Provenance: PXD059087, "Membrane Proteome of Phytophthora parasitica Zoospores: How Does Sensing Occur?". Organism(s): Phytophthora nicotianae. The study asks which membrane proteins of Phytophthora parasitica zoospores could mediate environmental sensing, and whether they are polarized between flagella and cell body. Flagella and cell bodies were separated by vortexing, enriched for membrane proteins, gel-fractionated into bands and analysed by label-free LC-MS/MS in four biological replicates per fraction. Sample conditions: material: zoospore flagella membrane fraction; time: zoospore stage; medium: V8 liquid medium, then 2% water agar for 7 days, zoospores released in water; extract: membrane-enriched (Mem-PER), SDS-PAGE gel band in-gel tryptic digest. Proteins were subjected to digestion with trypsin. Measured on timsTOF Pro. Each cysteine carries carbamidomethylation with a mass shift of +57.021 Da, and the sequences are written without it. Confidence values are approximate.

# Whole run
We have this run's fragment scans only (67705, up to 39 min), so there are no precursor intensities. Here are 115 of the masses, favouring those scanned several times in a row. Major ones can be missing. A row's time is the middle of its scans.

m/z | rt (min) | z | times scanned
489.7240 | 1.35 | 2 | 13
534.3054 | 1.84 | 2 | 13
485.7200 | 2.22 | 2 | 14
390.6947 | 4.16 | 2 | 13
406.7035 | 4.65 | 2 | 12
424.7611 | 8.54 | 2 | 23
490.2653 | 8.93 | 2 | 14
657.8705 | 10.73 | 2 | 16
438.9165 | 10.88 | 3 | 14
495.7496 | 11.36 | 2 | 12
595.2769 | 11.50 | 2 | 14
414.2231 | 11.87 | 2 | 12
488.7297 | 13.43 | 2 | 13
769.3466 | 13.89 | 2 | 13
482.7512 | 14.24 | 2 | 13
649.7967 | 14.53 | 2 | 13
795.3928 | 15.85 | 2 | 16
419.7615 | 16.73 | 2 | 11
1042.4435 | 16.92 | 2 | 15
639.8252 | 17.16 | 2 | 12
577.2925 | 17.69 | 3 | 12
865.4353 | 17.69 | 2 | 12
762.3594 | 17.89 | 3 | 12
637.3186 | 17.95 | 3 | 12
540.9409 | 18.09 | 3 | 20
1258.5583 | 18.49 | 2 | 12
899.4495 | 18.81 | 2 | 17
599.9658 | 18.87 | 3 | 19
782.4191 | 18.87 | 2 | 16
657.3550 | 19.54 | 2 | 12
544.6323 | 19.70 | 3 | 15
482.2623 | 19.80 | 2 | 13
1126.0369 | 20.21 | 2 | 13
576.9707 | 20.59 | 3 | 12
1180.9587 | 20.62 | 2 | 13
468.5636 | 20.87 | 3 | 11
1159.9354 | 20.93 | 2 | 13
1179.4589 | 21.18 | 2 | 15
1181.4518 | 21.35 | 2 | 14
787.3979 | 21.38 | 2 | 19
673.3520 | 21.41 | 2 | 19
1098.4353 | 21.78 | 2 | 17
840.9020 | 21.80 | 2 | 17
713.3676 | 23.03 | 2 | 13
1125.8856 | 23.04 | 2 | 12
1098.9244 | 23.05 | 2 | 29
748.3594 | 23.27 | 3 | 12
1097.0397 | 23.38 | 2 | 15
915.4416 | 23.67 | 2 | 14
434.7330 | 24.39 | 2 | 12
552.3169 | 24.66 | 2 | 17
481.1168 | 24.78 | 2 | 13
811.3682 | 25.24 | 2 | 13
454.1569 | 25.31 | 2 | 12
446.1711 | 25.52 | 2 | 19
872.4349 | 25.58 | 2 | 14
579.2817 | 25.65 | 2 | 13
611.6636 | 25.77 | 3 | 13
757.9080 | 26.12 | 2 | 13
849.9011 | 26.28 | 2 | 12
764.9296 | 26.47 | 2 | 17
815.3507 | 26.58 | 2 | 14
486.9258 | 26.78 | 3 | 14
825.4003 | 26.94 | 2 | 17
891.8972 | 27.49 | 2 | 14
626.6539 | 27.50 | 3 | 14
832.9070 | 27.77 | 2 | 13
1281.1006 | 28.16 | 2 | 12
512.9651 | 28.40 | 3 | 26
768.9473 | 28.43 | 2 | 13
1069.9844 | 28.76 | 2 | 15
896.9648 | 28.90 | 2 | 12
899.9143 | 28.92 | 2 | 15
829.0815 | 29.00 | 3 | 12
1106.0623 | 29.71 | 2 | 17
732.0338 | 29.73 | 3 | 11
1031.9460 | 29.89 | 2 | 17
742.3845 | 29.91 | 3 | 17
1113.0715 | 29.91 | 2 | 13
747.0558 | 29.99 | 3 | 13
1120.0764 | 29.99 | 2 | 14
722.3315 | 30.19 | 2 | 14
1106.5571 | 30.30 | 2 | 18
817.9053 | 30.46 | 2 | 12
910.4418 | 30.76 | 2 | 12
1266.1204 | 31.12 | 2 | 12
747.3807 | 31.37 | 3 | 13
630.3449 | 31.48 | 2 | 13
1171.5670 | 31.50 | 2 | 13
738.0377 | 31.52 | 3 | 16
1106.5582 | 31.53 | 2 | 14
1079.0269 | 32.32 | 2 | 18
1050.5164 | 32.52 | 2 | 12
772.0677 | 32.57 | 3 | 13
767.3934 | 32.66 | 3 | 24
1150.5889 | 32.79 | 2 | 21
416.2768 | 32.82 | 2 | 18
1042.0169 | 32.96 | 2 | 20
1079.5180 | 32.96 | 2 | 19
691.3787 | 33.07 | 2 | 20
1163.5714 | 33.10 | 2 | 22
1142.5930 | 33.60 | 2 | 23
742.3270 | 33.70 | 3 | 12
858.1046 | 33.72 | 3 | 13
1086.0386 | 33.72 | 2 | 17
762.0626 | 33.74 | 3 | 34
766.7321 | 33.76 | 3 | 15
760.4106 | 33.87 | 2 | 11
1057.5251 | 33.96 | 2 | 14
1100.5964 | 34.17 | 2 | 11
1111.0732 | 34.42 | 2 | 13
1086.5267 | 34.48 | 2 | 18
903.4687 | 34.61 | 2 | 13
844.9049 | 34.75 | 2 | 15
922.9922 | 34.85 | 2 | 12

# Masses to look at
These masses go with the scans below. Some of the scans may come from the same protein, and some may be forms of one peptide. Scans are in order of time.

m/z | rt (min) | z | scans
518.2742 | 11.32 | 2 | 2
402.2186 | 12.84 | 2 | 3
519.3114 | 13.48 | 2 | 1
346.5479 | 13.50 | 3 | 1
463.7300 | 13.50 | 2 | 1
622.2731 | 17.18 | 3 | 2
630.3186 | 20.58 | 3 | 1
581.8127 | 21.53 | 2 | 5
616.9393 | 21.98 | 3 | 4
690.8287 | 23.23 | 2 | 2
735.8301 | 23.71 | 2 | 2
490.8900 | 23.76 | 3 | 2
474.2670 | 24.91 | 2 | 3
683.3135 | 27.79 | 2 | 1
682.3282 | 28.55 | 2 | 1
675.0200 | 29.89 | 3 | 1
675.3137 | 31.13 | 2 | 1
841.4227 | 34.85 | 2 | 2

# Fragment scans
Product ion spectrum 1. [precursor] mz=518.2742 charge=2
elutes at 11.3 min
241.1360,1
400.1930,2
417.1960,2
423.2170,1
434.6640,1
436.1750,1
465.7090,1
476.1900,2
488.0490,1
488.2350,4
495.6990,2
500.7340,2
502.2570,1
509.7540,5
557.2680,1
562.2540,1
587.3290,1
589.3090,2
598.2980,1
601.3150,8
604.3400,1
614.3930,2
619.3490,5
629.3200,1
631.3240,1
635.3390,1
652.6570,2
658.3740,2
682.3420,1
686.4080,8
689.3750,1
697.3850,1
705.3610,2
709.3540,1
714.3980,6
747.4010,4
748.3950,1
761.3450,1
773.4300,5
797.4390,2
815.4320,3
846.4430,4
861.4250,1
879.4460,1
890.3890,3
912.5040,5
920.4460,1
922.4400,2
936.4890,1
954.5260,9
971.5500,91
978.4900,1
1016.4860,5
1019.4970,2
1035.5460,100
Peak assignments: 1035.5460 = precursor, 686.4080 = a6, 601.3150 = b5, 714.3980 = b6, 509.7540 = precursor-NH3^2, 619.3490 = y5, 488.2350 = b4, 417.1960 = b3, 797.4390 = b7-CH4SO, 748.3950 = y6, 879.4460 = y7, 861.4250 = b7
Possible identities: {"RMEALIM(ox)R": "good"}

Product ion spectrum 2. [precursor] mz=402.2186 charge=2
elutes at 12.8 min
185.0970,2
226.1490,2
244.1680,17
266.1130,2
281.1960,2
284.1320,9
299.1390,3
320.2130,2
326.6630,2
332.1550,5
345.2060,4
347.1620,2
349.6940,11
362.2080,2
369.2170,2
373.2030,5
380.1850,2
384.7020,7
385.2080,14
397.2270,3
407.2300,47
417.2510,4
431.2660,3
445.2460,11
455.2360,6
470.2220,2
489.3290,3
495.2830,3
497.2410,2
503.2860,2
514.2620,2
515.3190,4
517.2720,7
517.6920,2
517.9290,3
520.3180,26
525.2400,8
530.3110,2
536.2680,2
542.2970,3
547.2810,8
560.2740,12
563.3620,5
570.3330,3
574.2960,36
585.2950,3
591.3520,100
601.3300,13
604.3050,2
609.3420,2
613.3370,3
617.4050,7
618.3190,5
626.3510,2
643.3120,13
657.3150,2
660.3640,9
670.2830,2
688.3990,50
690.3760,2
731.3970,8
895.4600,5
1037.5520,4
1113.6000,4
Peak assignments: 591.3520 = y5, 688.3990 = y6, 407.2300 = y3, 520.3180 = y4, 244.1680 = y2, 560.2740 = b5, 445.2460 = int. PAIY, 542.2970 = int. PAIYP, 657.3150 = b6, 503.2860 = y4-NH3, 266.1130 = b3-H2O
Possible identities: {"DPAIYPK": "firm"}

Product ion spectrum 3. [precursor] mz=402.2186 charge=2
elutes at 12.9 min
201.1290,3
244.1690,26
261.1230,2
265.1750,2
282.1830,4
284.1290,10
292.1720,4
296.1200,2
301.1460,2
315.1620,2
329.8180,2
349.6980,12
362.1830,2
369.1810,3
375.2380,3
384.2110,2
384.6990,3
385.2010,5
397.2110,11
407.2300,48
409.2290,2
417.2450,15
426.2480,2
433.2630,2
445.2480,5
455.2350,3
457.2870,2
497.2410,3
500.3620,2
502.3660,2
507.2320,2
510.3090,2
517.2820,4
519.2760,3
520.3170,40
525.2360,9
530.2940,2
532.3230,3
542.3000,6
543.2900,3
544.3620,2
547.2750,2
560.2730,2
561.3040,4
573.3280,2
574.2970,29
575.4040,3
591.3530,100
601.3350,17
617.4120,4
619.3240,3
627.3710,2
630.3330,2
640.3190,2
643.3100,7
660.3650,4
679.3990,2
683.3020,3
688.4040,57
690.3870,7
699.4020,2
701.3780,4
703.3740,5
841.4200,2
The same precursor as scan 2 and at about the same time. The peaks in common include that scan's b5, y2, y3, y4, y5 and y6.
Peak assignments: 591.3530 = y5, 688.4040 = y6, 407.2300 = y3, 520.3170 = y4, 244.1690 = y2, 397.2110 = b4, 284.1290 = b3, 542.3000 = int. PAIYP, 445.2480 = int. PAIY, 282.1830 = int. PAI, 261.1230 = int. YP, 560.2730 = b5
Possible identities: {"DPAIYPK": "firm"}

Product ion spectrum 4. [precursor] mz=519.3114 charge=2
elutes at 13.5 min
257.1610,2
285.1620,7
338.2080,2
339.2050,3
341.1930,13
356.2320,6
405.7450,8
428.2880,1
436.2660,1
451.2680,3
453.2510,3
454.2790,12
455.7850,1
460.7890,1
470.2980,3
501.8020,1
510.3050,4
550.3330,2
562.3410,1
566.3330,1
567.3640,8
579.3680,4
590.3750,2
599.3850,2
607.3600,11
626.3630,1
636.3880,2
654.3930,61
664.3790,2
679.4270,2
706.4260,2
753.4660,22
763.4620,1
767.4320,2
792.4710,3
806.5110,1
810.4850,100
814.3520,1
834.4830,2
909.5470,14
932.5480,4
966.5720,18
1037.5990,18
Peak assignments: 810.4850 = y8, 654.3930 = y6, 753.4660 = y7, 966.5720 = y10, 909.5470 = y9, 341.1930 = y3, 454.2790 = y4, 567.3640 = y5, 405.7450 = y8^2, 510.3050 = precursor-H2O^2, 451.2680 = int. SIIH, 453.2510 = b6-H2O, 792.4710 = y8-H2O, 550.3330 = y5-NH3, 636.3880 = y6-H2O, 834.4830 = b9, 436.2660 = y4-H2O, 566.3330 = b7-H2O
Possible identities: {"AGVGVSIIHGK": "firm"}

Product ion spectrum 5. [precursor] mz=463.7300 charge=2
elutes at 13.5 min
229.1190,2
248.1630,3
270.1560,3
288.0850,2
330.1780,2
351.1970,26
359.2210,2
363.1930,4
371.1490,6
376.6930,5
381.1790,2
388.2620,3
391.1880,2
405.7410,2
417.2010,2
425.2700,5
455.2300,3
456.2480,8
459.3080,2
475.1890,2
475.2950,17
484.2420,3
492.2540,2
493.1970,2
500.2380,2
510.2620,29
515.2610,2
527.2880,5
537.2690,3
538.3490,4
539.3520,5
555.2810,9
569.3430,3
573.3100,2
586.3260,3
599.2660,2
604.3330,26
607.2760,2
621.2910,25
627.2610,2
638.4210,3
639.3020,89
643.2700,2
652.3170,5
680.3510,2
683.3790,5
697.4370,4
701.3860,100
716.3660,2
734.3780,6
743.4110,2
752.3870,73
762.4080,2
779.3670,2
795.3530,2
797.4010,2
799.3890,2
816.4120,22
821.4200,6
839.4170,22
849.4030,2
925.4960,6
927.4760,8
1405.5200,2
Peak assignments: 639.3020 = y5, 752.3870 = y6, 510.2620 = y4, 621.2910 = y5-H2O, 839.4170 = y7, 734.3780 = y6-H2O, 821.4200 = y7-H2O, 376.6930 = y6^2, 363.1930 = y3, 248.1630 = y2, 493.1970 = int. EFDT, 417.2010 = b4, 492.2540 = y4-H2O
Possible identities: {"SSIEFDTK": "firm"}

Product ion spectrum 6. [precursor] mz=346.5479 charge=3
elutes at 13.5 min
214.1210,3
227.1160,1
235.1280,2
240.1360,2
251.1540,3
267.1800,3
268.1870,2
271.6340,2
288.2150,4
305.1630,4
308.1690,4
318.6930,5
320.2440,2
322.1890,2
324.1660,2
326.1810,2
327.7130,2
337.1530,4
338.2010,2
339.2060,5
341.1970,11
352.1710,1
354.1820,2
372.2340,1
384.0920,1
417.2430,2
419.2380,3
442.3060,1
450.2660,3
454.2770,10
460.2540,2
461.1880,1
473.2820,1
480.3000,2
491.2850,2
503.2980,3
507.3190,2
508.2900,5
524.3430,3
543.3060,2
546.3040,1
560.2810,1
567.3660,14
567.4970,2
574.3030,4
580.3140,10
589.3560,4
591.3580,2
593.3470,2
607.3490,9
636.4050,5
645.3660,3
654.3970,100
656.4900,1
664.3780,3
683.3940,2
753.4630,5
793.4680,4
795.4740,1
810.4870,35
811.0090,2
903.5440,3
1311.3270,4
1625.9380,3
The same neutral mass as scan 4, in a different charge state and at about the same time. Shared peaks include scan 4's y3, y4, y5, y6, y7 and y8.
Peak assignments: 654.3970 = y6, 810.4870 = y8, 567.3660 = y5, 341.1970 = y3, 454.2770 = y4, 318.6930 = y6-H2O^2, 753.4630 = y7, 793.4680 = y8-NH3, 251.1540 = int. IH, 214.1210 = int. GVG, 324.1660 = y3-NH3
Possible identities: {"AGVGVSIIHGK": "good"}

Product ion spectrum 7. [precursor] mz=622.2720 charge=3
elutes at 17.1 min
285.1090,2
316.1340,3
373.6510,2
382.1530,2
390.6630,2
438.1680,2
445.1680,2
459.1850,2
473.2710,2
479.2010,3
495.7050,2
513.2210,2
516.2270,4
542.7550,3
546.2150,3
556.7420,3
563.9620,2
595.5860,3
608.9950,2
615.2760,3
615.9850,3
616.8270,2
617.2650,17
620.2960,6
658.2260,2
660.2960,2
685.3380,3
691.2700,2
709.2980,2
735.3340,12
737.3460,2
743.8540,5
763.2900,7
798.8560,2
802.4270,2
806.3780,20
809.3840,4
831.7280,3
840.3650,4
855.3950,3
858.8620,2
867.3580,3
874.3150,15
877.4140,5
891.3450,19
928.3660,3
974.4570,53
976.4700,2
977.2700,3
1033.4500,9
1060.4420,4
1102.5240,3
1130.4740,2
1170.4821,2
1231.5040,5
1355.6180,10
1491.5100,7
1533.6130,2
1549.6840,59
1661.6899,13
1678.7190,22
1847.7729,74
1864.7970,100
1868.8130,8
Peak assignments: 1864.7970 = precursor, 1549.6840 = y13, 974.4570 = y9, 1678.7190 = y14, 806.3780 = y7, 891.3450 = b6, 874.3150 = b6-NH3, 1661.6899 = y14-NH3, 735.3340 = y6, 763.2900 = b5, 620.2960 = y11^2, 877.4140 = y8, 1102.5240 = y10, 556.7420 = b9-H2O^2, 479.2010 = b3, 316.1340 = b2, 542.7550 = y10-H2O^2, 660.2960 = y5-H2O, 1130.4740 = b9, 382.1530 = b5^2, 1170.4821 = b10-NH3
Possible identities: {"WEYM(ox)HQPAAGSWEEK": "firm"}

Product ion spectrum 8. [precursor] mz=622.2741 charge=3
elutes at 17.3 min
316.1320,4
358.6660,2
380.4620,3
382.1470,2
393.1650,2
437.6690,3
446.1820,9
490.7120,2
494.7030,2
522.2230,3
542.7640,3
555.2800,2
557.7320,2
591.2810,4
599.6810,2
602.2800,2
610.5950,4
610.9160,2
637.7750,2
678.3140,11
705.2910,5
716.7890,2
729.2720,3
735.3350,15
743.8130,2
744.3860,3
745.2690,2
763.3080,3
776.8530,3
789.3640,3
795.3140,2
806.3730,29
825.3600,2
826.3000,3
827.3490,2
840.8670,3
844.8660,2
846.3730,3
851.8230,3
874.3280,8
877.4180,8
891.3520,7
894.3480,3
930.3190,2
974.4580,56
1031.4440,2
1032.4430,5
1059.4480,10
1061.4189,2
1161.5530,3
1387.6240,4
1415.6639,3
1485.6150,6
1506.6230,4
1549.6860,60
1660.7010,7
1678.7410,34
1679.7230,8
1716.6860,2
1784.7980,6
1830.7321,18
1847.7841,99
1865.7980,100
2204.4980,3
Same precursor as scan 7 and at about the same time. Recurring here: that scan's b5^2, b6, y6, y7, y8, y9, y13 and y14.
Peak assignments: 1549.6860 = y13, 974.4580 = y9, 1678.7410 = y14, 806.3730 = y7, 735.3350 = y6, 678.3140 = y5, 1059.4480 = b8, 446.1820 = b6^2, 874.3280 = b6-NH3, 877.4180 = y8, 891.3520 = b6, 1660.7010 = y14-H2O, 316.1320 = b2, 591.2810 = y4, 542.7640 = y10-H2O^2, 437.6690 = b6-NH3^2, 745.2690 = b5-H2O, 1031.4440 = a8, 637.7750 = b11^2, 382.1470 = b5^2, 827.3490 = b6-CH4SO, 795.3140 = b13^2, 494.7030 = b7^2
Possible identities: {"WEYM(ox)HQPAAGSWEEK": "firm"}

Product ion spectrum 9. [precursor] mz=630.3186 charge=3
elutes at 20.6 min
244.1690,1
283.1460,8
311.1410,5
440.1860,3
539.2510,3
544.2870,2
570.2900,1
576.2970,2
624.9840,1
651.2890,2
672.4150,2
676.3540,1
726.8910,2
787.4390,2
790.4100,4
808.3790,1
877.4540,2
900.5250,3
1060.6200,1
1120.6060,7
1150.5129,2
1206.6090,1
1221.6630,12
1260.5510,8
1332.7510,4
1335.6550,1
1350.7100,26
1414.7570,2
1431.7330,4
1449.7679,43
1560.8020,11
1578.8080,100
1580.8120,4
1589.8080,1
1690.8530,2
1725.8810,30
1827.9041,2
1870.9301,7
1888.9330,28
Peak assignments: 1578.8080 = y14, 1449.7679 = y13, 1725.8810 = y15, 1350.7100 = y12, 1221.6630 = y11, 1560.8020 = y14-H2O, 283.1460 = a2, 1120.6060 = y10, 311.1410 = b2, 1431.7330 = y13-H2O, 539.2510 = b4, 440.1860 = b3, 900.5250 = y8, 672.4150 = y6, 787.4390 = y7, 244.1690 = y2
Possible identities: {"YFEVETGYLDKDGKPK": "firm"}

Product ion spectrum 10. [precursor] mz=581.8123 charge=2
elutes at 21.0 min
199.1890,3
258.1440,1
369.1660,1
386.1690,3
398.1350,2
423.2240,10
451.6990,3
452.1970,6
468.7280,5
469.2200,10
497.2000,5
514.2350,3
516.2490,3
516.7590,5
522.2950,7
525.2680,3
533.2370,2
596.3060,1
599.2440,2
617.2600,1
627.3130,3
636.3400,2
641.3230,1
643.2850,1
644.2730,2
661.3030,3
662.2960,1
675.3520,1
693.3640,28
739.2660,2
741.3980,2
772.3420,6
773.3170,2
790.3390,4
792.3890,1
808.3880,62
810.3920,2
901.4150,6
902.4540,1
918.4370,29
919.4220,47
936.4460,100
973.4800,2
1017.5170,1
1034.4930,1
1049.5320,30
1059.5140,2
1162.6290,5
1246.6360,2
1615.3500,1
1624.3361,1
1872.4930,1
Peak assignments: 936.4460 = y8, 808.3880 = y7, 919.4220 = y8-NH3, 1049.5320 = y9, 918.4370 = y8-H2O, 693.3640 = y6, 423.2240 = y3, 522.2950 = y4, 468.7280 = y8^2, 516.7590 = y9-NH3^2, 525.2680 = y9^2, 386.1690 = int. DGNV, 636.3400 = y5, 675.3520 = y6-H2O, 641.3230 = b6, 258.1440 = y2-H2O
Possible identities: {"ILQDGNVFEK": "firm"}

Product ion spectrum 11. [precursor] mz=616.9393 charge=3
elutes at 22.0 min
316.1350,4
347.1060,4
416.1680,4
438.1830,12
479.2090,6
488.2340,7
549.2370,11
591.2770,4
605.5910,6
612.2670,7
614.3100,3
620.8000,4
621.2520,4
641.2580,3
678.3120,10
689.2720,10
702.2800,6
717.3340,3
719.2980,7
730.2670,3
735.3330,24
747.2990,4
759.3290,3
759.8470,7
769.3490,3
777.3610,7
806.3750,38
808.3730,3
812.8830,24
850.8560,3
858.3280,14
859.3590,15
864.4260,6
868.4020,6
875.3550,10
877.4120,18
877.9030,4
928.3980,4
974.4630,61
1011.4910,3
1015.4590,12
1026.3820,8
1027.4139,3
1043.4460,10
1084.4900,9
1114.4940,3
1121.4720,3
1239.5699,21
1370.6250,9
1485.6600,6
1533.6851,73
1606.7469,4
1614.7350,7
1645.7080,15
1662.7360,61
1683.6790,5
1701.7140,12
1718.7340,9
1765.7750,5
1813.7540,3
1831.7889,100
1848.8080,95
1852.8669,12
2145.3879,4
Relative to scan 7, the neutral mass is about 16.00 Da lighter. The peaks in common include scan 7's b2, y6, y7, y8 and y9. Moved by the same mass: scan 7's b5 to 747.2990, b6 to 875.3550, b9 to 1114.4940, y13 to 1533.6851, y14 to 1662.7360.
Peak assignments: 1848.8080 = precursor, 1533.6851 = y13, 974.4630 = y9, 1662.7360 = y14, 806.3750 = y7, 735.3330 = y6, 1239.5699 = y11, 877.4120 = y8, 1645.7080 = y14-NH3, 858.3280 = b6-NH3, 438.1830 = b6^2, 549.2370 = b9-NH3^2, 678.3120 = y5, 1043.4460 = b8, 875.3550 = b6, 1370.6250 = y12, 719.2980 = a5, 316.1350 = b2, 621.2520 = b11-NH3^2, 747.2990 = b5, 591.2770 = y4, 717.3340 = y6-H2O, 1114.4940 = b9
Possible identities: {"WEYMHQPAAGSWEEK": "firm"}

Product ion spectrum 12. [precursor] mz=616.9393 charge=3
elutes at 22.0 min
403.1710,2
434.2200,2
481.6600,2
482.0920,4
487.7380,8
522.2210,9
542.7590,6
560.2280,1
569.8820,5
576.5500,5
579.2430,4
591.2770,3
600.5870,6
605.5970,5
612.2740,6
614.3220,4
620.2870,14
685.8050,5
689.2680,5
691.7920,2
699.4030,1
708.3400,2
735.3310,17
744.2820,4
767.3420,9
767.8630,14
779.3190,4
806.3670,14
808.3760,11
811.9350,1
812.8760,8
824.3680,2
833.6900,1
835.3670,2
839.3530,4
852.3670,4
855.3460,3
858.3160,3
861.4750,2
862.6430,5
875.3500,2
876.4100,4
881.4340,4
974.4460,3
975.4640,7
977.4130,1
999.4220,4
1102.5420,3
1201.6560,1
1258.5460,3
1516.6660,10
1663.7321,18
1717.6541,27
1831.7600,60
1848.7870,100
Same precursor as scan 11 and at about the same time. Recurring here: scan 11's b6, y4, y6, y7 and y9.
Peak assignments: 1848.7870 = precursor, 735.3310 = y6, 806.3670 = y7, 620.2870 = y11^2, 1516.6660 = y13-NH3, 767.3420 = y13^2, 522.2210 = b8^2, 487.7380 = y9^2, 542.7590 = y10-H2O^2, 685.8050 = y12^2, 1258.5460 = b11, 591.2770 = y4, 858.3160 = b6-NH3, 974.4460 = y9, 875.3500 = b6, 560.2280 = int. YMHQ
Possible identities: {"WEYMHQPAAGSWEEK": "firm"}

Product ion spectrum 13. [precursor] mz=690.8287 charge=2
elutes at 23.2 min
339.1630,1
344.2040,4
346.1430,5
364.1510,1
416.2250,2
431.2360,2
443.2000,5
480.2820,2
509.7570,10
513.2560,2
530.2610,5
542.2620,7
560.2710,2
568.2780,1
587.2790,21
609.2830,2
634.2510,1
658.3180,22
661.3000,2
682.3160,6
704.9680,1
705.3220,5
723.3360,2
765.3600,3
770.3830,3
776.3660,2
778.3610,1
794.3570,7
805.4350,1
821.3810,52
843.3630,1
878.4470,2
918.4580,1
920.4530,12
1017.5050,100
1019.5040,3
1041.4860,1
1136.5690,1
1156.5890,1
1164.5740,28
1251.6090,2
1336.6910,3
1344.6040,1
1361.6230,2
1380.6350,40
Peak assignments: nothing assigned
Possible identities: unassigned

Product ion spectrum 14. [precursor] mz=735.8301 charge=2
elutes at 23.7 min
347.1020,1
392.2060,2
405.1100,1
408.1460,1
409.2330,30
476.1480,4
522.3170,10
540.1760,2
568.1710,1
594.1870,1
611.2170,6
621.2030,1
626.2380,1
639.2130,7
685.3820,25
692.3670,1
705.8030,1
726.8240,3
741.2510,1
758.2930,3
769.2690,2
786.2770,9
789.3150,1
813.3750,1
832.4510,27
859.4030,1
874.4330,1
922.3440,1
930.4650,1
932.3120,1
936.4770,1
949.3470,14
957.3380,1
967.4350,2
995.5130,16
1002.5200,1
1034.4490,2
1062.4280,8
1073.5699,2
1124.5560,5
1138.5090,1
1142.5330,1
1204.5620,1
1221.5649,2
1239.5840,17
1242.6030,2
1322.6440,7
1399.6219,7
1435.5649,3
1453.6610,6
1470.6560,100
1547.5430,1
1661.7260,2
Peak assignments: 1470.6560 = precursor, 409.2330 = y3, 832.4510 = y6, 685.3820 = y5, 1239.5840 = y9, 995.5130 = y7, 949.3470 = b7, 522.3170 = y4, 786.2770 = b6, 1062.4280 = b8, 639.2130 = b5, 1399.6219 = y10, 611.2170 = a5, 1124.5560 = y8, 476.1480 = b4, 726.8240 = precursor-H2O^2, 1221.5649 = y9-H2O, 392.2060 = y3-NH3, 405.1100 = int. CDE, 347.1020 = b3, 568.1710 = int. CDEY, 621.2030 = b5-H2O
Possible identities: {"ACDEYFYIPHR": "firm"}

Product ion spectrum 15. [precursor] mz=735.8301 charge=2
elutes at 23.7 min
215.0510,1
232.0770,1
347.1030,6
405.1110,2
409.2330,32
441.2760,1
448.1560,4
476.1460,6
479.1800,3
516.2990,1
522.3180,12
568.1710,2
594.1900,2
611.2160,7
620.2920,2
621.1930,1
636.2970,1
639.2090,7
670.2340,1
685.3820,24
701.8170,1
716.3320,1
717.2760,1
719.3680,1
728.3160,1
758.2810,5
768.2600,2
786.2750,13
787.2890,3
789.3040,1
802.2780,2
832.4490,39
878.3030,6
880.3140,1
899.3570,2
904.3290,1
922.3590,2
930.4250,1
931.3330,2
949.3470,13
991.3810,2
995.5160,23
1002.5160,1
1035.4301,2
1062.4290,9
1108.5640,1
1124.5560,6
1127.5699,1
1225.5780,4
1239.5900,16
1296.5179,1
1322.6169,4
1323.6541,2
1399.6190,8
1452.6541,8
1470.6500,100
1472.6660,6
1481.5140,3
Same precursor as scan 14 and at about the same time. Shared peaks include scan 14's y3, y4, y5, y6, y7, y8, y9 and y10.
Peak assignments: 1470.6500 = precursor, 832.4490 = y6, 409.2330 = y3, 685.3820 = y5, 995.5160 = y7, 1239.5900 = y9, 949.3470 = b7, 786.2750 = b6, 522.3180 = y4, 1062.4290 = b8, 1399.6190 = y10, 611.2160 = a5, 639.2090 = b5, 347.1030 = b3, 476.1460 = b4, 1124.5560 = y8, 758.2810 = a6, 568.1710 = int. CDEY, 405.1110 = int. CDE, 931.3330 = b7-H2O, 620.2920 = y9^2, 768.2600 = b6-H2O, 621.1930 = b5-H2O, 232.0770 = b2
Possible identities: {"ACDEYFYIPHR": "firm"}

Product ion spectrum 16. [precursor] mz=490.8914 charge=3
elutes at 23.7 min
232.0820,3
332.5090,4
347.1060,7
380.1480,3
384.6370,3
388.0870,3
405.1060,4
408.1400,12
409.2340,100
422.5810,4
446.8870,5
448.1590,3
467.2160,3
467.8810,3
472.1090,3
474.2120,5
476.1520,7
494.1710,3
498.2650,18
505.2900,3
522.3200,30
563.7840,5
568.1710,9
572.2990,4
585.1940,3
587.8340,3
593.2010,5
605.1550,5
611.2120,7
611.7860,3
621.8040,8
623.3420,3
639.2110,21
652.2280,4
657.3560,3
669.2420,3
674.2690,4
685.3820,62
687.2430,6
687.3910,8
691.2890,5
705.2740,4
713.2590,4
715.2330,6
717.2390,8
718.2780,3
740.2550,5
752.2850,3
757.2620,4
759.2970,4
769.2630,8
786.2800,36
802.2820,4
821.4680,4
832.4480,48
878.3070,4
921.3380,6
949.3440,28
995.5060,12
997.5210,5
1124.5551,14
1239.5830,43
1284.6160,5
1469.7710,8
Same neutral mass as scan 14, at another charge and at about the same time. Shared peaks include scan 14's b7, y3, y4, y5, y6, y7, y8 and y9.
Peak assignments: 409.2340 = y3, 685.3820 = y5, 832.4480 = y6, 1239.5830 = y9, 786.2800 = b6, 522.3200 = y4, 949.3440 = b7, 639.2110 = b5, 498.2650 = y7^2, 1124.5551 = y8, 995.5060 = y7, 408.1400 = int. DEY, 568.1710 = int. CDEY, 611.2120 = a5, 347.1060 = b3, 476.1520 = b4, 611.7860 = y9-NH3^2, 505.2900 = y4-NH3
Possible identities: {"ACDEYFYIPHR": "firm"}

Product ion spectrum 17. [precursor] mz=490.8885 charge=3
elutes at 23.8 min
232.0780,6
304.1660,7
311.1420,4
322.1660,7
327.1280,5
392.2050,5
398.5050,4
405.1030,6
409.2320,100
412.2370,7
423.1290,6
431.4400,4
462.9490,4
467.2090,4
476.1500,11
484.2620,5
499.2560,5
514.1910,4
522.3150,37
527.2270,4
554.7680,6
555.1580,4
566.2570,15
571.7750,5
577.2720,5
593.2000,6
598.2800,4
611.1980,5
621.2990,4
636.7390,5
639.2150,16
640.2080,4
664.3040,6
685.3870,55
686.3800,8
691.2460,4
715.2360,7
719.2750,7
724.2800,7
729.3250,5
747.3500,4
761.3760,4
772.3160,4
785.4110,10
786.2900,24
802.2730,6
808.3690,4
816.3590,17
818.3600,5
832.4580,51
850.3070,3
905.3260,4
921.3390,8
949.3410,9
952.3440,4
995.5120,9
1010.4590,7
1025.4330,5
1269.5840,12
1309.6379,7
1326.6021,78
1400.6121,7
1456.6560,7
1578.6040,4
The same neutral mass as scan 14, in a different charge state and at about the same time. Recurring here: that scan's b5, b6, b7, y3, y4, y5, y6 and y7.
Peak assignments: 409.2320 = y3, 685.3870 = y5, 832.4580 = y6, 522.3150 = y4, 786.2900 = b6, 639.2150 = b5, 476.1500 = b4, 995.5120 = y7, 949.3410 = b7, 232.0780 = b2, 392.2050 = y3-NH3, 311.1420 = int. YF
Possible identities: {"ACDEYFYIPHR": "firm"}

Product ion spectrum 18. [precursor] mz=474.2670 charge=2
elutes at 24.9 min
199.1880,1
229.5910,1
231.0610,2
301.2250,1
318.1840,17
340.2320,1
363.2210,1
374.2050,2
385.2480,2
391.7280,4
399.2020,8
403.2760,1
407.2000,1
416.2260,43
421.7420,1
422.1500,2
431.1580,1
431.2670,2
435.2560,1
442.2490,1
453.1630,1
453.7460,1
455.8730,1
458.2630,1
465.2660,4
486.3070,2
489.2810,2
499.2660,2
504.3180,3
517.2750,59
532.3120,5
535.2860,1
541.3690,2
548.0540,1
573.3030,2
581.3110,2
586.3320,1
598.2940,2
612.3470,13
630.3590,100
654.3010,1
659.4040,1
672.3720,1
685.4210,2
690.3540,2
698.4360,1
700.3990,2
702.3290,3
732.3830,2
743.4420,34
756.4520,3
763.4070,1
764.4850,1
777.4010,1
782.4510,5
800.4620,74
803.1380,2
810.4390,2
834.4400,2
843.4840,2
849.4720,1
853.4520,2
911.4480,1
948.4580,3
Peak assignments: 630.3590 = y6, 800.4620 = y8, 517.2750 = y5, 416.2260 = y4, 743.4420 = y7, 318.1840 = b3, 612.3470 = y6-H2O, 399.2020 = y4-NH3, 782.4510 = y8-H2O, 532.3120 = b5, 391.7280 = y8-H2O^2, 465.2660 = precursor-H2O^2, 504.3180 = a5, 431.2670 = b4, 499.2660 = y5-H2O, 385.2480 = int. GLLT, 363.2210 = y7-H2O^2
Possible identities: {"FGLLTPGSR": "good"}

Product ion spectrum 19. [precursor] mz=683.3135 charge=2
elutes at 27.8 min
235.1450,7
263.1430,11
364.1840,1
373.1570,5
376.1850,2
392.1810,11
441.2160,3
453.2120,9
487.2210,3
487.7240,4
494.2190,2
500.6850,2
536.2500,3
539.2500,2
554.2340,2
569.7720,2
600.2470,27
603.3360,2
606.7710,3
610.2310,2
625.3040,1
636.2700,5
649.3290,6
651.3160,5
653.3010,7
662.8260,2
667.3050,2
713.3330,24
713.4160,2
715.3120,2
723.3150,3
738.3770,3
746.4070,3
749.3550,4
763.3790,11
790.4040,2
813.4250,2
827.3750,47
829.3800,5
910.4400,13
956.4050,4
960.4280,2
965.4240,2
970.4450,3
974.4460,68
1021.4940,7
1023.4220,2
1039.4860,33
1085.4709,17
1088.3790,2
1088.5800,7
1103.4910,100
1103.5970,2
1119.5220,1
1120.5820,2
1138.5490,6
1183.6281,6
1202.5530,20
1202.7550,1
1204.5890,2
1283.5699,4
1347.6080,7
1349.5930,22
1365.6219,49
Peak assignments: 1103.4910 = y8, 974.4460 = y7, 1365.6219 = precursor, 827.3750 = y6, 1039.4860 = y8-CH4SO, 600.2470 = y4, 713.3330 = y5, 1202.5530 = y9, 1085.4709 = y8-H2O, 910.4400 = y7-CH4SO, 392.1810 = b3, 763.3790 = y6-CH4SO, 263.1430 = b2, 453.2120 = y3, 653.3010 = b5, 235.1450 = a2, 649.3290 = y5-CH4SO, 636.2700 = b5-NH3, 651.3160 = precursor-CH4SO^2, 487.7240 = y7^2, 749.3550 = b6-NH3, 536.2500 = y4-CH4SO, 539.2500 = b4, 625.3040 = a5, 364.1840 = a3
Possible identities: {"YVEFNIM(ox)YDR": "firm"}

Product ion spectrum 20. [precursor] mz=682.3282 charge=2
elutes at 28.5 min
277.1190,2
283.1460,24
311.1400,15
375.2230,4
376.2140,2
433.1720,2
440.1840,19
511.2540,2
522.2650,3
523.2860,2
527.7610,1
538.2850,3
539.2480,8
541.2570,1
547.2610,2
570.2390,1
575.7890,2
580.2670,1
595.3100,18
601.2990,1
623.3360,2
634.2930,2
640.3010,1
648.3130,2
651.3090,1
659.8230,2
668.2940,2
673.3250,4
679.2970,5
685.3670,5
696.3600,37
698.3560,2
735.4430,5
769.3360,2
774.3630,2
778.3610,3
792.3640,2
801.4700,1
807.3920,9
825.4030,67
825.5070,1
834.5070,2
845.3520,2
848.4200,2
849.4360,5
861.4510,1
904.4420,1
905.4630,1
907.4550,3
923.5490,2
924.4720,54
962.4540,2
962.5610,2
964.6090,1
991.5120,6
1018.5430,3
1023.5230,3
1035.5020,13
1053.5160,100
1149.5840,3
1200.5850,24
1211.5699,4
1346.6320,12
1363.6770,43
Relative to scan 9, this peptide measures about 525.29 Da lighter. Shared peaks include that scan's b2, b3 and b4. Moved by the same mass: scan 9's y8 to 375.2230 (y3 here), y10 to 595.3100 (y5 here), y11 to 696.3600 (y6 here), y12 to 825.4030 (y7 here), y13 to 924.4720 (y8 here).
Peak assignments: 1053.5160 = y9, 825.4030 = y7, 924.4720 = y8, 696.3600 = y6, 283.1460 = a2, 1200.5850 = y10, 440.1840 = b3, 595.3100 = y5, 311.1400 = b2, 1035.5020 = y9-H2O, 807.3920 = y7-H2O, 539.2480 = b4, 375.2230 = y3, 673.3250 = precursor-H2O^2, 907.4550 = y8-NH3, 538.2850 = y4, 668.2940 = b5, 277.1190 = int. FE, 511.2540 = a4, 769.3360 = b6, 640.3010 = a5
Possible identities: {"YFEVETGYLDK": "firm"}

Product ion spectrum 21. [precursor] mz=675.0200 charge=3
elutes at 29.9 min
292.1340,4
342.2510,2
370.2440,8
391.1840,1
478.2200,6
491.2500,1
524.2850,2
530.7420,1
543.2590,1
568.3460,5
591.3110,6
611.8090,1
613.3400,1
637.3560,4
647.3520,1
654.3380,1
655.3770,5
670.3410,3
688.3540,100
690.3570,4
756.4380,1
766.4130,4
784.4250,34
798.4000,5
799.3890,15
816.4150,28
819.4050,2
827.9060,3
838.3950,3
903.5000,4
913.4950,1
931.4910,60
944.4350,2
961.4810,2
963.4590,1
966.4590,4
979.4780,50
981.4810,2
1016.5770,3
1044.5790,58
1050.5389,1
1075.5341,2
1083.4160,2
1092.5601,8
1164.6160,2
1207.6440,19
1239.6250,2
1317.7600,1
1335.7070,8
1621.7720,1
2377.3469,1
Peak assignments: 688.3540 = y6, 931.4910 = b9, 1044.5790 = b10, 979.4780 = y8, 784.4250 = b8, 816.4150 = y7, 1207.6440 = b11, 799.3890 = y7-NH3, 1092.5601 = y9, 1335.7070 = b12, 370.2440 = b4, 478.2200 = y4, 798.4000 = y7-H2O, 655.3770 = b7, 568.3460 = b6, 903.5000 = a9, 766.4130 = b8-H2O, 670.3410 = y6-H2O, 1016.5770 = a10, 1239.6250 = y10, 342.2510 = a4, 1075.5341 = y9-NH3, 611.8090 = y10-NH3^2, 391.1840 = y3, 913.4950 = b9-H2O
Possible identities: {"KGAIPTSEFLYQPLSEDK": "firm"}

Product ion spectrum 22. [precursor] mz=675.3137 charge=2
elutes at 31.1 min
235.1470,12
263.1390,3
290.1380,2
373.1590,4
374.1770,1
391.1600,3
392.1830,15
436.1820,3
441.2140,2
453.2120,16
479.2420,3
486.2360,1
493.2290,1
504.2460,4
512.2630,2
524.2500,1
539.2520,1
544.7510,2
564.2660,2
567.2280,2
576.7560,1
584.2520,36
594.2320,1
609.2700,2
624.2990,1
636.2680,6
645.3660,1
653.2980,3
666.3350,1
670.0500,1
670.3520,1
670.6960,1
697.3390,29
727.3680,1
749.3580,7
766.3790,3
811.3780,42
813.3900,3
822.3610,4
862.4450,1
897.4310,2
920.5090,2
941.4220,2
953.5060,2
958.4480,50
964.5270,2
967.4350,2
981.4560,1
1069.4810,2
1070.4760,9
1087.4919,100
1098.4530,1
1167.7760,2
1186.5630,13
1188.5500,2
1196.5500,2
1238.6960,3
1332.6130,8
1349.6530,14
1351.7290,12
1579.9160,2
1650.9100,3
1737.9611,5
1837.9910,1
Relative to scan 19, this peptide measures about 16.00 Da lighter. Shared peaks include scan 19's b2, b3, b4, b5 and y3. Shifted by that mass: scan 19's y4 to 584.2520, y5 to 697.3390, y6 to 811.3780, y7 to 958.4480, y8 to 1087.4919.
Peak assignments: 1087.4919 = y8, 958.4480 = y7, 811.3780 = y6, 584.2520 = y4, 697.3390 = y5, 453.2120 = y3, 392.1830 = b3, 1186.5630 = y9, 235.1470 = a2, 1070.4760 = y8-NH3, 749.3580 = b6-NH3, 636.2680 = b5-NH3, 504.2460 = int. EFNI, 766.3790 = b6, 263.1390 = b2, 391.1600 = int. EFN, 653.2980 = b5, 436.1820 = y3-NH3, 897.4310 = b7, 1069.4810 = y8-H2O, 941.4220 = y7-NH3, 567.2280 = y4-NH3, 539.2520 = b4, 374.1770 = b3-H2O
Possible identities: {"YVEFNIMYDR": "firm"}

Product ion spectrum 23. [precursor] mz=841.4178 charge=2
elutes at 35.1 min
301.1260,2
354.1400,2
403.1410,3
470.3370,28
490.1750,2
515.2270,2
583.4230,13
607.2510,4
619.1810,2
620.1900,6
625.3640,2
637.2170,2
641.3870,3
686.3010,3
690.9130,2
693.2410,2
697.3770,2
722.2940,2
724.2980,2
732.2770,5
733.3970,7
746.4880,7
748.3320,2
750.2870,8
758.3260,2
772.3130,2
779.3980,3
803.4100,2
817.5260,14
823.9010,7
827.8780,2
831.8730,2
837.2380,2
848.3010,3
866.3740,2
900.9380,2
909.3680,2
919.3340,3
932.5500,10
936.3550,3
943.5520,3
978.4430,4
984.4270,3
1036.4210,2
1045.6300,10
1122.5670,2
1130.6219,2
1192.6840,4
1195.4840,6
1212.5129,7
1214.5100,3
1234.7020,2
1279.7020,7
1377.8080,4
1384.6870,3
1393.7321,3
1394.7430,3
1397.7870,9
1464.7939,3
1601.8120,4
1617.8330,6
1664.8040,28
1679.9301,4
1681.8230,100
Peak assignments: 470.3370 = y4, 817.5260 = y7, 583.4230 = y5, 932.5500 = y8, 1045.6300 = y9, 750.2870 = b7, 1279.7020 = y11, 746.4880 = y6, 1212.5129 = b11, 1195.4840 = b11-NH3, 620.1900 = b6-NH3, 732.2770 = b7-H2O, 1192.6840 = y10, 1464.7939 = y13, 686.3010 = b7-CH4SO, 848.3010 = b8-NH3, 1394.7430 = y12+i, 919.3340 = b9-NH3, 403.1410 = b4, 1393.7321 = y12, 936.3550 = b9, 637.2170 = b6, 490.1750 = b5, 697.3770 = y12^2
Possible identities: {"GCANSM(ox)LDAYLPILK": "firm"}

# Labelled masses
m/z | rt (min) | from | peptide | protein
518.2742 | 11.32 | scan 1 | RMEALIM(ox)R | coproporphyrinogen oxidase (W2P7P9)
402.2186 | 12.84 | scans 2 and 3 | DPAIYPK | coproporphyrinogen oxidase (W2P7P9)
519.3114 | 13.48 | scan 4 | AGVGVSIIHGK | coproporphyrinogen oxidase (W2P7P9)
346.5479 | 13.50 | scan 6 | AGVGVSIIHGK | coproporphyrinogen oxidase (W2P7P9)
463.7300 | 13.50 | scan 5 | SSIEFDTK | coproporphyrinogen oxidase (W2P7P9)
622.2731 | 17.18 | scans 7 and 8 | WEYM(ox)HQPAAGSWEEK | coproporphyrinogen oxidase (W2P7P9)
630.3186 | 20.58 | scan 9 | YFEVETGYLDKDGKPK | coproporphyrinogen oxidase (W2P7P9)
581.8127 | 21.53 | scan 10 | ILQDGNVFEK | coproporphyrinogen oxidase (W2P7P9)
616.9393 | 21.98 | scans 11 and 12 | WEYMHQPAAGSWEEK | coproporphyrinogen oxidase (W2P7P9)
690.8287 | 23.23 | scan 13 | unlabelled | -
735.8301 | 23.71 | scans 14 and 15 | ACDEYFYIPHR | coproporphyrinogen oxidase (W2P7P9)
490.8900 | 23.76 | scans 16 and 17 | ACDEYFYIPHR | coproporphyrinogen oxidase (W2P7P9)
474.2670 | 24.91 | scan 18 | FGLLTPGSR | coproporphyrinogen oxidase (W2P7P9)
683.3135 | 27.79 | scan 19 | YVEFNIM(ox)YDR | coproporphyrinogen oxidase (W2P7P9)
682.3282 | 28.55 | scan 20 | YFEVETGYLDK | coproporphyrinogen oxidase (W2P7P9)
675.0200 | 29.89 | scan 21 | KGAIPTSEFLYQPLSEDK | coproporphyrinogen oxidase (W2P7P9)
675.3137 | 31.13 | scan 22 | YVEFNIMYDR | coproporphyrinogen oxidase (W2P7P9)
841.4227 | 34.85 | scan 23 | GCANSM(ox)LDAYLPILK | coproporphyrinogen oxidase (W2P7P9)

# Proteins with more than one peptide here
- Scans 1, 2, 3, 4, 5, 6, 7, 8, 9, 10, 11, 12, 14, 15, 16, 17, 18, 19, 20, 21, 22 and 23: 13 peptides of coproporphyrinogen oxidase (L914_00101, W2P7P9). These scans cover residues 86-103, 107-114, 120-127, 162-182, 231-246, 282-288, 292-302, 329-343, 365-374, 378-386 and 400-414 of its 450 residues.